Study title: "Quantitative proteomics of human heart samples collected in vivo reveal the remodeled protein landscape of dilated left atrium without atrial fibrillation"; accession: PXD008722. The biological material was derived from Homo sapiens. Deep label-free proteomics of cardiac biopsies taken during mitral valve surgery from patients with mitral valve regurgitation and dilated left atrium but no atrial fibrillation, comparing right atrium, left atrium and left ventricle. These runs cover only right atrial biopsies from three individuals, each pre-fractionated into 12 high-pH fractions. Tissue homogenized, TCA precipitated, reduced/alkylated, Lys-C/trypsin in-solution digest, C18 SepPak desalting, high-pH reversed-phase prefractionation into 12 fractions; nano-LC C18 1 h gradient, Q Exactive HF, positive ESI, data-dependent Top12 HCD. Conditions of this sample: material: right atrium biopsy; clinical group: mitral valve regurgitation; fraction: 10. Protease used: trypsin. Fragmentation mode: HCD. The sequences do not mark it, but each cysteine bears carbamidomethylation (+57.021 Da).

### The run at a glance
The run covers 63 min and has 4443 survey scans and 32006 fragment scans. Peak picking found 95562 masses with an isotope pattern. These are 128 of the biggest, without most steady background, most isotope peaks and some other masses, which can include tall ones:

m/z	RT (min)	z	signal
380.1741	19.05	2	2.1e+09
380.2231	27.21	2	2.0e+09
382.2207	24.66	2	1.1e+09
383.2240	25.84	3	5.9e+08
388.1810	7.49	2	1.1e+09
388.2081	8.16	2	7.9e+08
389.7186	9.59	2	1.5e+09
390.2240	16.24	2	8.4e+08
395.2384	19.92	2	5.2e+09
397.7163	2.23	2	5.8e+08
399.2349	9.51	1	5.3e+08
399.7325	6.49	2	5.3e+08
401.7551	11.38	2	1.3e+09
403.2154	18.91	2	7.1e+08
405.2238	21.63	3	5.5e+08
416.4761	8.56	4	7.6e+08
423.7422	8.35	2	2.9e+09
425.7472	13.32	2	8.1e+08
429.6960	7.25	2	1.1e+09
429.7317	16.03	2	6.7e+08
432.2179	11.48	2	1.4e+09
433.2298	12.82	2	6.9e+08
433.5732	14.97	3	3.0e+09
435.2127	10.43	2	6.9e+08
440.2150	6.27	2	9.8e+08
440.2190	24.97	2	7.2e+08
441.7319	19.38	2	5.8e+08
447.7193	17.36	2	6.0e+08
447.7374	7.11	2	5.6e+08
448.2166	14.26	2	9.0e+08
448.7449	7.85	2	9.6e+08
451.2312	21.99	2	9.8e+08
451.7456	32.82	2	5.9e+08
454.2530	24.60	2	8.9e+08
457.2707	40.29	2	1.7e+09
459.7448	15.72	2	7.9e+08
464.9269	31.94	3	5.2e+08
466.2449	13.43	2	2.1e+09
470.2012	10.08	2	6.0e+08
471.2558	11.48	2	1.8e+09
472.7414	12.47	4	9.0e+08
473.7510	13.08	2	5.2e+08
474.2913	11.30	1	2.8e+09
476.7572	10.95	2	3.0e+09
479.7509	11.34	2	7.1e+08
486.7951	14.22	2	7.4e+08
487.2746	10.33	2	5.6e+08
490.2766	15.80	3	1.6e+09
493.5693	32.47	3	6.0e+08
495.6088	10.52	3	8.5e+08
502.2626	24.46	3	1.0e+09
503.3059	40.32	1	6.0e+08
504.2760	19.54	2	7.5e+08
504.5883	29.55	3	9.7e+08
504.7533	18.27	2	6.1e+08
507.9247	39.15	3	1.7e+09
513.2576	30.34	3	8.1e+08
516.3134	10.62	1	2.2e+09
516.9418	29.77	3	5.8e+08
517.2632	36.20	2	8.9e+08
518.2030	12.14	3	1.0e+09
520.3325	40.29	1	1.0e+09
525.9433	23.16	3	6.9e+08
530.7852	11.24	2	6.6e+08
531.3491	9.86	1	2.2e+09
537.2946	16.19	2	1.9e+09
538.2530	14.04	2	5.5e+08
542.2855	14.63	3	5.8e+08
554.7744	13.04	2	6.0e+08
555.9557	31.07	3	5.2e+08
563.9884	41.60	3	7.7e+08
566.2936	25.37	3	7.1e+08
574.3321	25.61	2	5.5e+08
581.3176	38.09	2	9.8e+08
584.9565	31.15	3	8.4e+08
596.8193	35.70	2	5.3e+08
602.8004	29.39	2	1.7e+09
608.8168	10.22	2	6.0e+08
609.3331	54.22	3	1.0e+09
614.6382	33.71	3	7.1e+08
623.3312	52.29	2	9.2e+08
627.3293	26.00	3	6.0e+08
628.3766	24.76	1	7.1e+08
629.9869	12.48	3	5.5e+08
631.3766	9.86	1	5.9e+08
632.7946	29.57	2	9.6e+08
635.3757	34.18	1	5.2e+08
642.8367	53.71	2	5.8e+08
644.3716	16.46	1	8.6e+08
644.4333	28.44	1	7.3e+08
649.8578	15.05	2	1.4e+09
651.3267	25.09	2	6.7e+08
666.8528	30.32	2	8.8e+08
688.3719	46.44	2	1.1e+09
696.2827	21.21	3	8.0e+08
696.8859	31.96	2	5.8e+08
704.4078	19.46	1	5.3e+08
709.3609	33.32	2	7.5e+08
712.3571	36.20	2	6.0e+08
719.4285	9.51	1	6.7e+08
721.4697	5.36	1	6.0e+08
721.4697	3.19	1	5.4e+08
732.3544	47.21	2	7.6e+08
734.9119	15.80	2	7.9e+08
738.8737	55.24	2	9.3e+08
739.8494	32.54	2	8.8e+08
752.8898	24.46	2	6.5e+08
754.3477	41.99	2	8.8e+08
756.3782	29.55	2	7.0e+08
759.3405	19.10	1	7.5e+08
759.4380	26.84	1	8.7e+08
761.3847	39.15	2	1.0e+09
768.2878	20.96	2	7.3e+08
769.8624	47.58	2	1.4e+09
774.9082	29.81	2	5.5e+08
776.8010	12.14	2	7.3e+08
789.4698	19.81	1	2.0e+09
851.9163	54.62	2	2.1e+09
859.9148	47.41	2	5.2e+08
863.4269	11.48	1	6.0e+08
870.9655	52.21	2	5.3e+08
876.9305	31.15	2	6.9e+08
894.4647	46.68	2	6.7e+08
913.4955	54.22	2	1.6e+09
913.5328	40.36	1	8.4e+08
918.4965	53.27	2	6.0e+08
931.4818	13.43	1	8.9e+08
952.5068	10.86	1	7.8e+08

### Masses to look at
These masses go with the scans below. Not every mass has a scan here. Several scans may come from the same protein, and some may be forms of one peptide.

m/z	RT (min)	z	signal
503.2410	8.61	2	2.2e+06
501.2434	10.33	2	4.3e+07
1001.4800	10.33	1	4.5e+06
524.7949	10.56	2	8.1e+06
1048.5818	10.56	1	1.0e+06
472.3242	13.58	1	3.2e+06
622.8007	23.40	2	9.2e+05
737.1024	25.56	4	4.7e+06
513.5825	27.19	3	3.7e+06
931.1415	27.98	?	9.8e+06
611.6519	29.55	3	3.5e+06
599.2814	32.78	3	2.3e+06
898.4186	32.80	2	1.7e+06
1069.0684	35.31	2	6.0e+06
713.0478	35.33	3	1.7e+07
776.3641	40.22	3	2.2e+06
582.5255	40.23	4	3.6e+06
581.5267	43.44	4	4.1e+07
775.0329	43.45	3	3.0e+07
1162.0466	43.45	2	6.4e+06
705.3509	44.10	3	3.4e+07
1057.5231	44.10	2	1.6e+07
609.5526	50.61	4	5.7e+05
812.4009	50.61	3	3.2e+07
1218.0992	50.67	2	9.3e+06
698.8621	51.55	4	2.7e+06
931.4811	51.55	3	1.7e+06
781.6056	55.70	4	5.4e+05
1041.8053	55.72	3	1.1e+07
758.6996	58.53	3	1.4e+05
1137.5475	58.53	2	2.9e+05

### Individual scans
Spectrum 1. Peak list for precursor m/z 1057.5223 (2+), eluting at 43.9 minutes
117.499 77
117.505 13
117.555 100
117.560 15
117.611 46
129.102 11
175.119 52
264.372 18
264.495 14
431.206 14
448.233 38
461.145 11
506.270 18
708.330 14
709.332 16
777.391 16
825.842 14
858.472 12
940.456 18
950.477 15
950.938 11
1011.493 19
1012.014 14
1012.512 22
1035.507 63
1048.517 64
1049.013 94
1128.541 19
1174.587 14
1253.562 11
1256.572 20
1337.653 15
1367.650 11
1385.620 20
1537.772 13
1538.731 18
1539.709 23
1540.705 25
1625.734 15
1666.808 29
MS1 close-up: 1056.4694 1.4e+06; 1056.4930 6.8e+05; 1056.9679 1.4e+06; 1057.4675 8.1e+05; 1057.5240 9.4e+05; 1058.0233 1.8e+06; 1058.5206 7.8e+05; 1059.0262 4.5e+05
Fragment annotation: 175.119 y1, 431.206 y3-NH3, 448.233 y3, 777.391 y6, 858.472 b8, 940.456 y7, 1011.493 y8, 1048.517 parent-H2O^2+, 1049.013 parent-NH3^2+, 1174.587 b11, 1256.572 y10, 1337.653 b12, 1385.620 y11, 1537.772 b14, 1625.734 y13-NH3, 1666.808 b15
Shortlist: {"LSVTATRENMAYTVECLR": "good, 90%"}

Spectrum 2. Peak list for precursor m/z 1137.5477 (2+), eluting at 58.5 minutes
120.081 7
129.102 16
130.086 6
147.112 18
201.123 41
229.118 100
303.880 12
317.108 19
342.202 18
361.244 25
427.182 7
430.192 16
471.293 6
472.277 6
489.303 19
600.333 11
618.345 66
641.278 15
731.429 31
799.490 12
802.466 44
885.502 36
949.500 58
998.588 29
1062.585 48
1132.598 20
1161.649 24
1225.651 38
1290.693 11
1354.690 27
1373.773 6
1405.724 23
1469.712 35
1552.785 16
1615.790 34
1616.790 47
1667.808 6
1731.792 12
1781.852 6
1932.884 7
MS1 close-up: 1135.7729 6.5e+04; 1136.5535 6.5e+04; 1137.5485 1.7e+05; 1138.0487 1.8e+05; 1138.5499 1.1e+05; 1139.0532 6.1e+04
Fragment annotation: 120.081 imm F, 129.102 y1-H2O, 130.086 y1-NH3, 147.112 y1, 201.123 a2, 229.118 b2, 317.108 SND internal, 342.202 b3, 361.244 y3, 430.192 LSND internal, 471.293 y4-H2O, 472.277 y4-NH3, 489.303 y4, 600.333 y5-H2O, 618.345 y5, 641.278 b6-NH3, 731.429 y6, 802.466 y7, 885.502 y8-CH4SO, 949.500 y8, 998.588 y9-CH4SO, 1062.585 y9, 1161.649 y10-CH4SO, 1225.651 y10, 1290.693 y11-CH4SO, 1354.690 y11, 1405.724 y12-CH4SO, 1469.712 y12, 1552.785 y13-CH4SO, 1616.790 y13, 1667.808 y14-CH4SO, 1781.852 y15-CH4SO, 1932.884 y16
Shortlist: {"VQ(deam)LSNDFDEYIM(ox)AIEQTIK": "firm, 98%"}

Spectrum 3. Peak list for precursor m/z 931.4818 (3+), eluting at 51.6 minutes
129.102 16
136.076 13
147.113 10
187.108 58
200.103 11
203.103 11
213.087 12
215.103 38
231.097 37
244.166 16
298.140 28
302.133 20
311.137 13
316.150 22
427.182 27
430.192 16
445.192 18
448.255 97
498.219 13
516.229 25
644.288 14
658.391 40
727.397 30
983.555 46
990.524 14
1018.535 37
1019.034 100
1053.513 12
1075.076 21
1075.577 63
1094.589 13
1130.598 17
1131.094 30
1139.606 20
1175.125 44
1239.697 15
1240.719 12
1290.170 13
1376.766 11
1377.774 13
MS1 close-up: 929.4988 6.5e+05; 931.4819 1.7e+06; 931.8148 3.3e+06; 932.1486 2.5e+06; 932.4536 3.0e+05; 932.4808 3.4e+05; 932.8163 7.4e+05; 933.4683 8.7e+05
Fragment annotation: 129.102 y1-H2O, 147.113 y1, 187.108 a2, 200.103 AQ internal, 203.103 TE-CO internal, 213.087 TE-H2O internal, 215.103 b2, 231.097 TE internal, 298.140 b3-H2O, 302.133 TEA internal, 316.150 b3, 427.182 b4-H2O, 430.192 TEAQ internal, 445.192 b4, 448.255 y4, 498.219 b5-H2O, 516.229 b5, 644.288 b6, 658.391 y6, 983.555 y9, 1018.535 y18^2+, 1075.076 y19^2+, 1094.589 y10-NH3, 1130.598 y20-NH3^2+, 1131.094 y20-NH3^2+ 13C, 1376.766 y12, 1377.774 y12 13C
Shortlist: {"DVTEAQIGDTLCLHKQPVEPLPGFK": "firm, 99%"}

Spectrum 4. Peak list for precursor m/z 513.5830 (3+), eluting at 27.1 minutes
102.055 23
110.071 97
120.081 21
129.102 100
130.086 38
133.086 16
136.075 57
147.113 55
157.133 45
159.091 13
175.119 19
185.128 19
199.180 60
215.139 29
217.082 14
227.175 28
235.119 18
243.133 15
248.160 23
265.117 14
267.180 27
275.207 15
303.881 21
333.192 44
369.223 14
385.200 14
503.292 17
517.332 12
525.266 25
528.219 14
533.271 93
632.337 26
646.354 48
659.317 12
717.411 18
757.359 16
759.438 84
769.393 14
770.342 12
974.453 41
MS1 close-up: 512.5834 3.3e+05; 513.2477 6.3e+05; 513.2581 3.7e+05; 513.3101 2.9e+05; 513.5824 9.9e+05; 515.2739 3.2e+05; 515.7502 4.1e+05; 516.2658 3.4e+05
Fragment annotation: 102.055 imm E, 110.071 imm H, 120.081 imm F, 175.119 y1, 385.200 y6^2+, 503.292 y4, 528.219 b4, 632.337 y5, 769.393 y6, 770.342 b6
Shortlist: {"HFNELEHELQSR": "good, 90%"}

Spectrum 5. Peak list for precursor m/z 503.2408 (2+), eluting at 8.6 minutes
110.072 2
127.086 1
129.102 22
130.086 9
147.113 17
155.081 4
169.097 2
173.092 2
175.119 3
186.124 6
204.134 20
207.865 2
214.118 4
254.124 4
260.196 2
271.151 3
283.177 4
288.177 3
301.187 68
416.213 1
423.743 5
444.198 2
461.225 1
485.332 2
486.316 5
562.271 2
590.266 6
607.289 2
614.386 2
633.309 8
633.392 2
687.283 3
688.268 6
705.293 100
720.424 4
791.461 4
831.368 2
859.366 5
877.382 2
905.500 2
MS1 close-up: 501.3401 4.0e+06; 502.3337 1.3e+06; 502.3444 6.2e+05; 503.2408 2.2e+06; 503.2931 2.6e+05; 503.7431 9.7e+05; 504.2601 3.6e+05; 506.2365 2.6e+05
Fragment annotation: 127.086 PG-CO internal, 129.102 y1-H2O, 130.086 y1-NH3, 147.113 y1, 155.081 PG internal, 186.124 y2-H2O, 204.134 y2, 254.124 b2-NH3, 271.151 b2, 283.177 y3-H2O, 301.187 y3, 416.213 y4, 444.198 b3-NH3, 461.225 b3, 562.271 a4, 590.266 b4, 687.283 b5-H2O, 688.268 b5-NH3, 705.293 b5, 831.368 a7, 859.366 b7
Shortlist: {"NRW(kyn)EDPGK": "good, 90%"}

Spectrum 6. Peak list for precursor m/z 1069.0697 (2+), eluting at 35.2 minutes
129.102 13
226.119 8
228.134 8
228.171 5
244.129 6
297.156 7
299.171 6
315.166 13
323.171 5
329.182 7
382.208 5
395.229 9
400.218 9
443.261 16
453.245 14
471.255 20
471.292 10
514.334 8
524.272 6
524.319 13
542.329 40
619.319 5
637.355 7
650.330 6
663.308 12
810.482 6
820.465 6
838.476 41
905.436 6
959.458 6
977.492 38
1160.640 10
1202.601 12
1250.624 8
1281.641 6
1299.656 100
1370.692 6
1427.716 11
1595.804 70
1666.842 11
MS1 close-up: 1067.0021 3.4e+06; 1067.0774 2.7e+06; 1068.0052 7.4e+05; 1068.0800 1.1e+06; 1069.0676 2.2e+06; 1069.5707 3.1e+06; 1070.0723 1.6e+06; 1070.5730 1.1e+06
Fragment annotation: 129.102 y1-H2O, 226.119 PQ internal, 228.171 b2, 244.129 ATA internal, 297.156 APAG internal, 315.166 ATAA internal, 323.171 PPQ internal, 395.229 y3, 471.292 b5, 514.334 a6, 524.272 y4, 524.319 b6-H2O, 542.329 b6, 637.355 y5, 650.330 y11^2+, 663.308 PPQPQD internal, 810.482 a10, 820.465 b10-H2O, 838.476 b10, 977.492 y8, 1160.640 b13, 1202.601 y10, 1281.641 y11-H2O, 1299.656 y11, 1370.692 y12, 1427.716 y13, 1595.804 y15, 1666.842 y16
Shortlist: {"VKATAAPAGAPPQPQDLEFTK": "firm, 99%"}

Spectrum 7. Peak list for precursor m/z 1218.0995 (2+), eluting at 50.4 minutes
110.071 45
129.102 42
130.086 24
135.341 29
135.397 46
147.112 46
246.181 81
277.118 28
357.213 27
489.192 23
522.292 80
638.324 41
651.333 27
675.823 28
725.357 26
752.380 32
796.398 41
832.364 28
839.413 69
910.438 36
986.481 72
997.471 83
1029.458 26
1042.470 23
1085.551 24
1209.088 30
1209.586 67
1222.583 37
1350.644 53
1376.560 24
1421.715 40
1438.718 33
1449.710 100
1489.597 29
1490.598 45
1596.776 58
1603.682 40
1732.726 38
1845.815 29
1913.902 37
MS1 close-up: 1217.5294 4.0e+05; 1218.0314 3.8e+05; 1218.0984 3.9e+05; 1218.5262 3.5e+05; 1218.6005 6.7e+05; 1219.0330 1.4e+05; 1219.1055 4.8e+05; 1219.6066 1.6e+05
Fragment annotation: 129.102 y1-H2O, 130.086 y1-NH3, 147.112 y1, 246.181 y2, 277.118 EF internal, 357.213 y3-H2O, 522.292 y4, 651.333 y5, 675.823 b11^2+, 725.357 b12^2+, 752.380 y6, 796.398 b6, 839.413 y7, 910.438 b7, 986.481 y8, 997.471 b8, 1085.551 y9, 1209.088 parent-H2O^2+, 1209.586 parent-NH3^2+, 1222.583 b10, 1350.644 b11, 1421.715 a12, 1438.718 y12, 1449.710 b12, 1596.776 b13, 1913.902 b16
Shortlist: {"IRAYYENSPQQVFSTEFEVK": "firm, 99%"}

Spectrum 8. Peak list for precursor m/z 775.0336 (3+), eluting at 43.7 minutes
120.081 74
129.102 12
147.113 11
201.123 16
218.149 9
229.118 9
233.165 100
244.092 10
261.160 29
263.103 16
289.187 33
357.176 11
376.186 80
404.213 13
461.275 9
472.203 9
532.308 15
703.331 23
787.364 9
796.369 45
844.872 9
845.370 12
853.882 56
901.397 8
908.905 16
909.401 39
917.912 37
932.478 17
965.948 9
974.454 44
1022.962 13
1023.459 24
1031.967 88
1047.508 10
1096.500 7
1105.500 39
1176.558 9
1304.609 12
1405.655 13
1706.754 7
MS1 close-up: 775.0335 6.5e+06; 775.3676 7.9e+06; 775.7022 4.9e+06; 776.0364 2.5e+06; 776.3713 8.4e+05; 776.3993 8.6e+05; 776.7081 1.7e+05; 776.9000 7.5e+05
Fragment annotation: 120.081 imm F, 129.102 y1-H2O, 147.113 y1, 201.123 y2-NH3, 218.149 y2, 229.118 DL internal, 233.165 a2, 244.092 QD internal, 261.160 b2, 263.103 FD internal, 289.187 y3, 357.176 DLQ internal, 376.186 b3, 404.213 y4, 472.203 DLQD internal, 532.308 y5, 703.331 y12^2+, 787.364 y13-H2O^2+, 796.369 y13^2+, 844.872 y14-H2O^2+, 845.370 y14-NH3^2+, 853.882 y14^2+, 908.905 y15-H2O^2+, 909.401 y15-NH3^2+, 917.912 y15^2+, 932.478 y8, 965.948 y16-NH3^2+, 974.454 y16^2+, 1022.962 y17-H2O^2+, 1023.459 y17-NH3^2+, 1031.967 y17^2+, 1047.508 y9, 1096.500 y18-H2O^2+, 1105.500 y18^2+, 1176.558 y10, 1304.609 y11, 1405.655 y12, 1706.754 y14
Shortlist: {"IFDLQDWTQEDERDKDAAK": "firm, 99%"}

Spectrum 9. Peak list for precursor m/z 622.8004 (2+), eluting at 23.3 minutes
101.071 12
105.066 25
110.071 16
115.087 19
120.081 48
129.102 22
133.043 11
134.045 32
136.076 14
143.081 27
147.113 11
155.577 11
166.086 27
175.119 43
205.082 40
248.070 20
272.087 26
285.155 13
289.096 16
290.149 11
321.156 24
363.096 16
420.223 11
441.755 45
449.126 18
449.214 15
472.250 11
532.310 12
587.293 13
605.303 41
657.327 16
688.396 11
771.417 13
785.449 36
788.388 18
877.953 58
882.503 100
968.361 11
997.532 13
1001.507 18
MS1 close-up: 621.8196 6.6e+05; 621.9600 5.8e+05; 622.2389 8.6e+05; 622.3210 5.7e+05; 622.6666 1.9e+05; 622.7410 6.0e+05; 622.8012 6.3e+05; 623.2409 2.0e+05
Fragment annotation: 129.102 y1-H2O, 133.043 imm C(cam), 147.113 y1, 248.070 b2, 285.155 GLN internal, 363.096 b3, 441.755 y9^2+, 532.310 y5, 688.396 y7, 785.449 y8, 882.503 y9, 997.532 y10
Shortlist: {"SCDPPGVTGLNK": "firm, 99%"}

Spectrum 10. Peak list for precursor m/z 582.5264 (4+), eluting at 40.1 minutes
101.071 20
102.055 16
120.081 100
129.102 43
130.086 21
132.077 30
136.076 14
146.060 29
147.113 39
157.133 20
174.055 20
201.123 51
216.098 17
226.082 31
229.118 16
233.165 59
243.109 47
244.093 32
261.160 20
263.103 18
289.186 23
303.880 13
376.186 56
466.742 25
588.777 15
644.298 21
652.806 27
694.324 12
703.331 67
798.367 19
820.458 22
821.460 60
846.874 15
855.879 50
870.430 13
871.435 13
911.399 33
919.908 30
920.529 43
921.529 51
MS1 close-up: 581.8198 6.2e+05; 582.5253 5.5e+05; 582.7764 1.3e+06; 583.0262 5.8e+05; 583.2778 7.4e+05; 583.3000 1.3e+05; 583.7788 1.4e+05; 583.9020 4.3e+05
Relative to scan 8, this peptide measures about 4.00 Da heavier. The peaks in common include that scan's b2, b3, y1, y3 and y12^2+. Moved by the same mass, divided by the ion's charge: scan 8's y13^2+ to 798.367, y14^2+ to 855.879, y15^2+ to 919.908.
Fragment annotation: 101.071 imm Q, 102.055 imm E, 120.081 imm F, 129.102 y1-H2O, 130.086 y1-NH3, 147.113 y1, 201.123 y2-NH3, 216.098 QD-CO internal, 229.118 DL internal, 233.165 a2, 244.093 QD internal, 261.160 b2, 263.103 FD internal, 289.186 y3, 376.186 b3, 466.742 y8^2+, 588.777 y10^2+, 644.298 y11-NH3^2+, 652.806 y11^2+, 694.324 y12-H2O^2+, 703.331 y12^2+, 798.367 y13^2+, 846.874 y14-H2O^2+, 855.879 y14^2+, 911.399 y15-NH3^2+, 919.908 y15^2+
Shortlist: {"IFDLQDW(kyn)TQEDERDKDAAK": "good, 90%"}

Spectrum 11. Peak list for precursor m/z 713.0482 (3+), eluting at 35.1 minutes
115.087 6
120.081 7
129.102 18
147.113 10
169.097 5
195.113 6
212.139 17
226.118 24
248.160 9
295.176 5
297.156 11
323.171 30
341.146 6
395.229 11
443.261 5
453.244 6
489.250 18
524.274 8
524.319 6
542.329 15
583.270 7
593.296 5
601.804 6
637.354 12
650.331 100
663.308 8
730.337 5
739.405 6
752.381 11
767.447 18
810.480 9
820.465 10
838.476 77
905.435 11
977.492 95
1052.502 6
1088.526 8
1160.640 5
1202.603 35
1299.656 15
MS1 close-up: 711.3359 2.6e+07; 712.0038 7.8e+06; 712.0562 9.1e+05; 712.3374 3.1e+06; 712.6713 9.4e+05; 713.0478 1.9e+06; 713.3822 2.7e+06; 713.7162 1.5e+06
Same neutral mass as scan 6, in a different charge state and at about the same time. The peaks in common include scan 6's b13, y3, y4, y5, y8, y10, y11 and y11^2+.
Fragment annotation: 120.081 imm F, 129.102 y1-H2O, 147.113 y1, 169.097 AP internal, 195.113 PP internal, 226.118 PQ internal, 248.160 y2, 297.156 APAG internal, 323.171 PPQ internal, 341.146 PQD internal, 395.229 y3, 489.250 y8^2+, 524.274 y4, 524.319 b6-H2O, 542.329 b6, 583.270 PQDLE internal, 593.296 y10-NH3^2+, 601.804 y10^2+, 637.354 y5, 650.331 y11^2+, 663.308 PPQPQD internal, 730.337 PQDLEF internal, 752.381 y6, 767.447 b9, 810.480 a10, 820.465 b10-H2O, 838.476 b10, 977.492 y8, 1088.526 y9-NH3, 1160.640 b13, 1202.603 y10, 1299.656 y11
Shortlist: {"VKATAAPAGAPPQPQDLEFTK": "firm, 99%"}

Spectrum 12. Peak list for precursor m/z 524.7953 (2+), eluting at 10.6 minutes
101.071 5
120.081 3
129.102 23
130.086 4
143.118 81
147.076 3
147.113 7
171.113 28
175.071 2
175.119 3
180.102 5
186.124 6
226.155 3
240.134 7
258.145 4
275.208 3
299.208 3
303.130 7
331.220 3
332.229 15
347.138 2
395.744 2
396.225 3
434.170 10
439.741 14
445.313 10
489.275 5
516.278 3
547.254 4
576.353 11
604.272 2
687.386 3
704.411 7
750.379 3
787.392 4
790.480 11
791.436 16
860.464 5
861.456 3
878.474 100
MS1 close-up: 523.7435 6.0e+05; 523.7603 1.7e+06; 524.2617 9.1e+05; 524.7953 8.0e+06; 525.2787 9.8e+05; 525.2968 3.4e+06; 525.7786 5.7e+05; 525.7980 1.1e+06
Fragment annotation: 101.071 imm Q, 129.102 y1-H2O, 130.086 y1-NH3, 143.118 a2, 147.076 SS-CO internal, 147.113 y1, 171.113 b2, 175.071 SS internal, 186.124 GK internal, 240.134 b3-H2O, 258.145 b3, 275.208 y2, 299.208 IGK internal, 303.130 SSQ internal, 332.229 y3, 347.138 SQM internal, 396.225 y7^2+, 434.170 SSQM internal, 439.741 y8^2+, 445.313 y4, 489.275 y9^2+, 516.278 parent-NH3^2+, 576.353 y5, 604.272 b6, 687.386 y6-NH3, 704.411 y6, 791.436 y7, 860.464 y8-H2O, 861.456 y8-NH3, 878.474 y8
Shortlist: {"AVSSQMIGKK": "firm, 99%"}

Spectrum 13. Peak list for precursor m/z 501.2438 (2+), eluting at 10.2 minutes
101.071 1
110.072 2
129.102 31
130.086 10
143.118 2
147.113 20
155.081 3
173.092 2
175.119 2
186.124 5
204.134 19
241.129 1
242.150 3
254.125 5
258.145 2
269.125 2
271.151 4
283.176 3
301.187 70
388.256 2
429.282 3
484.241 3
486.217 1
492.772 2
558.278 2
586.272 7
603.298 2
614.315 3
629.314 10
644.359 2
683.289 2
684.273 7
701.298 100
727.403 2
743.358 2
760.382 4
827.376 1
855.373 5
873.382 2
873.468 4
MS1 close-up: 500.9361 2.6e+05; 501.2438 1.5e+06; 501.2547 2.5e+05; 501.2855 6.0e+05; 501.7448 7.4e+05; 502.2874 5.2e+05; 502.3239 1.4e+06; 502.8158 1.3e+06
Against scan 5, the neutral mass is about 3.99 Da lighter. Recurring here: that scan's b2, y1, y2 and y3. Shifted by that mass: that scan's b4 to 586.272, b5 to 701.298, b7 to 855.373.
Fragment annotation: 129.102 y1-H2O, 130.086 y1-NH3, 147.113 y1, 155.081 PG internal, 186.124 y2-H2O, 204.134 y2, 254.125 b2-NH3, 271.151 b2, 283.176 y3-H2O, 301.187 y3, 558.278 a4, 586.272 b4, 683.289 b5-H2O, 684.273 b5-NH3, 701.298 b5, 827.376 a7, 855.373 b7
Shortlist: {"NRWEDPGK": "firm, 99%"}

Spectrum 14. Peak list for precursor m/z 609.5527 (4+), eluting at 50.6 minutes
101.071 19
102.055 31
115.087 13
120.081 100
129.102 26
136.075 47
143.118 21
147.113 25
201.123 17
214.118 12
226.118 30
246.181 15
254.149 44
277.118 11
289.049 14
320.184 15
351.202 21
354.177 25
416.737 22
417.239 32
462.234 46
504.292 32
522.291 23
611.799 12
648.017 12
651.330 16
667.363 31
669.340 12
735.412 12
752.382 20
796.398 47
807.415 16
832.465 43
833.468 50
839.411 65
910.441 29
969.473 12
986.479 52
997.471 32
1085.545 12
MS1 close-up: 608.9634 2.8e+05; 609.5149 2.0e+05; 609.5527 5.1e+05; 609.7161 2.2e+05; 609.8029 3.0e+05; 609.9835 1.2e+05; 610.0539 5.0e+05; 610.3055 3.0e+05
Same neutral mass as scan 7, at another charge and at about the same time. The peaks in common include scan 7's y1, y2, y4, y5, y6, y7, y8 and y9.
Fragment annotation: 101.071 imm Q, 102.055 imm E, 120.081 imm F, 129.102 y1-H2O, 136.075 imm Y, 147.113 y1, 226.118 PQ internal, 246.181 y2, 277.118 EF internal, 354.177 PQQ internal, 462.234 QVFS internal, 504.292 b4, 522.291 y4, 611.799 b10^2+, 651.330 y5, 752.382 y6, 796.398 b6, 839.411 y7, 910.441 b7, 969.473 a8, 986.479 y8, 997.471 b8, 1085.545 y9
Shortlist: {"IRAYYENSPQQVFSTEFEVK": "firm, 99%"}

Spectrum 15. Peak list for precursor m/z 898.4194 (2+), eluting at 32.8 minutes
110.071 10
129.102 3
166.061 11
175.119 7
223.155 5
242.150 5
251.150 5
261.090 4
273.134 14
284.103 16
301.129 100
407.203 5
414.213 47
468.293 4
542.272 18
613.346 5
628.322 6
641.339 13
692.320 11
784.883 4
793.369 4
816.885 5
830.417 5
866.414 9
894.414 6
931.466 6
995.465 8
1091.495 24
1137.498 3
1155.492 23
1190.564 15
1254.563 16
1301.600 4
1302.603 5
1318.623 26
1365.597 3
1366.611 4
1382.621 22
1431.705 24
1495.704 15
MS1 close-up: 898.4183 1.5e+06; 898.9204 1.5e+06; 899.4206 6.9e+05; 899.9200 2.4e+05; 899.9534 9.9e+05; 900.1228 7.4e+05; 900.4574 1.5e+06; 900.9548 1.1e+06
Fragment annotation: 110.071 imm H, 175.119 y1, 223.155 HI-CO internal, 242.150 IQ internal, 251.150 HI internal, 273.134 a2, 301.129 b2, 414.213 b3, 542.272 b4, 613.346 a5, 628.322 y5-CH4SO, 641.339 b5, 692.320 y5, 784.883 y13-CH4SO^2+, 793.369 y6, 816.885 y13^2+, 830.417 y7-CH4SO, 866.414 parent-CH4SO^2+, 894.414 y7, 931.466 y8-CH4SO, 995.465 y8, 1091.495 y9-CH4SO, 1155.492 y9, 1190.564 y10-CH4SO, 1254.563 y10, 1318.623 y11-CH4SO, 1365.597 y11-NH3, 1366.611 y11-NH3 13C, 1382.621 y11, 1431.705 y12-CH4SO, 1495.704 y12
Shortlist: {"YHIQVCTTTPCM(ox)LR": "firm, 99%"}

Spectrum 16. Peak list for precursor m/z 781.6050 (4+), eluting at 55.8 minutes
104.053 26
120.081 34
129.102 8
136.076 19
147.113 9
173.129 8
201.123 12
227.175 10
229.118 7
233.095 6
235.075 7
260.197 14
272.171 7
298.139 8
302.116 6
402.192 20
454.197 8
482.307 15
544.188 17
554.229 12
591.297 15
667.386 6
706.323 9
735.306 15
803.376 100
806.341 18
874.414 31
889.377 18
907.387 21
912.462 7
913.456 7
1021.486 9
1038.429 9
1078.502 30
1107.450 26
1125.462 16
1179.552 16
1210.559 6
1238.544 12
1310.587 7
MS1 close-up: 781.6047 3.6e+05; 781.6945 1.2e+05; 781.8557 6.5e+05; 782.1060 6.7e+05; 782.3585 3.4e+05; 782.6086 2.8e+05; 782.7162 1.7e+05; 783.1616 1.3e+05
Fragment annotation: 104.053 imm M, 120.081 imm F, 129.102 y1-H2O, 136.076 imm Y, 147.113 y1, 173.129 SI-CO internal, 201.123 SI internal, 227.175 IL internal, 229.118 LD internal, 233.095 TM internal, 235.075 SM(ox) internal, 260.197 y2, 402.192 y7^2+, 454.197 b8^2+, 544.188 PDTDD internal, 554.229 b10-H2O^2+, 591.297 y5, 706.323 y6, 735.306 b6, 803.376 y7, 806.341 b7, 874.414 y8, 889.377 b8-H2O, 907.387 b8, 1021.486 y9, 1038.429 b9, 1078.502 y10, 1107.450 b10-H2O, 1125.462 b10, 1179.552 y11, 1238.544 b11, 1310.587 y12
Shortlist: {"YRGDQDATMSILDISM(ox)MTGFAPDTDDLK": "good, 85%", "YRGDQDATMSILDISMM(ox)TGFAPDTDDLK": "speculative, 10%"}
Localization is not certain.

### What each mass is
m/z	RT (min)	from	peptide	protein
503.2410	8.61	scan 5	NRW(kyn)EDPGK	C3
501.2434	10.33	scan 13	NRWEDPGK	C3
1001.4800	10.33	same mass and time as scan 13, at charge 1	NRWEDPGK	C3
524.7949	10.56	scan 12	AVSSQMIGKK	SUCLA2
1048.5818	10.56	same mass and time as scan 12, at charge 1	AVSSQMIGKK	SUCLA2
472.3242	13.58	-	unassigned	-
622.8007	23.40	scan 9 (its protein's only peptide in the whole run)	SCDPPGVTGLNK	SASH1 (rests on one peptide)
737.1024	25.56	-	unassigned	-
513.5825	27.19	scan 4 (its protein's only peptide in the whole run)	HFNELEHELQSR	ATG9A (rests on one peptide)
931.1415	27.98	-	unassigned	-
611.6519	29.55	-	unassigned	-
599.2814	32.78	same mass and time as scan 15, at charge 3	YHIQVCTTTPCM(ox)LR	NDUFV2
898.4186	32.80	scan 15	YHIQVCTTTPCM(ox)LR	NDUFV2
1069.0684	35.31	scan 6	VKATAAPAGAPPQPQDLEFTK	UQCRC2
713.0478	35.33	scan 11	VKATAAPAGAPPQPQDLEFTK	UQCRC2
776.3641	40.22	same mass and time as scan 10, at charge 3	IFDLQDW(kyn)TQEDERDKDAAK	SUCLA2
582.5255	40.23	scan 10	IFDLQDW(kyn)TQEDERDKDAAK	SUCLA2
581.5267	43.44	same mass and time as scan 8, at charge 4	IFDLQDWTQEDERDKDAAK	SUCLA2
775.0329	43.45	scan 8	IFDLQDWTQEDERDKDAAK	SUCLA2
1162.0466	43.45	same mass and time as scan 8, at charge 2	IFDLQDWTQEDERDKDAAK	SUCLA2
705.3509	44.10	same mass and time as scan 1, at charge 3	LSVTATRENMAYTVECLR	UQCRC2
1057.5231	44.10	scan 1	LSVTATRENMAYTVECLR	UQCRC2
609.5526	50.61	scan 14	IRAYYENSPQQVFSTEFEVK	C3
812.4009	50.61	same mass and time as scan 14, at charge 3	IRAYYENSPQQVFSTEFEVK	C3
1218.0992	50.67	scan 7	IRAYYENSPQQVFSTEFEVK	C3
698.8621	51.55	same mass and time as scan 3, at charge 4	DVTEAQIGDTLCLHKQPVEPLPGFK	GUF1
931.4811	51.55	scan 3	DVTEAQIGDTLCLHKQPVEPLPGFK	GUF1
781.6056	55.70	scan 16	YRGDQDATMSILDISM(ox)MTGFAPDTDDLK (site uncertain)	C3
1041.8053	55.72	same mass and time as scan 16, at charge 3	YRGDQDATMSILDISM(ox)MTGFAPDTDDLK (site uncertain)	C3
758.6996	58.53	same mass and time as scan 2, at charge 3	VQ(deam)LSNDFDEYIM(ox)AIEQTIK	C3
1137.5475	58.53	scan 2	VQ(deam)LSNDFDEYIM(ox)AIEQTIK	C3

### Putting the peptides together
- Scans 1, 6 and 11: 2 peptides of Cytochrome b-c1 complex subunit 2, mitochondrial (UQCRC2, P22695). These scans cover residues 22-42 and 110-127 of its 453 residues.
- Scans 2, 5, 7, 13, 14 and 16: 4 peptides of Complement C3 (C3, P01024). These scans cover residues 206-225, 1218-1225, 1392-1419 and 1552-1570 of its 1663 residues.
- Scans 8, 10 and 12: 2 peptides of Succinate--CoA ligase [ADP-forming] subunit beta, mitochondrial (SUCLA2, Q9P2R7). These scans cover residues 130-139 and 288-306 of its 463 residues.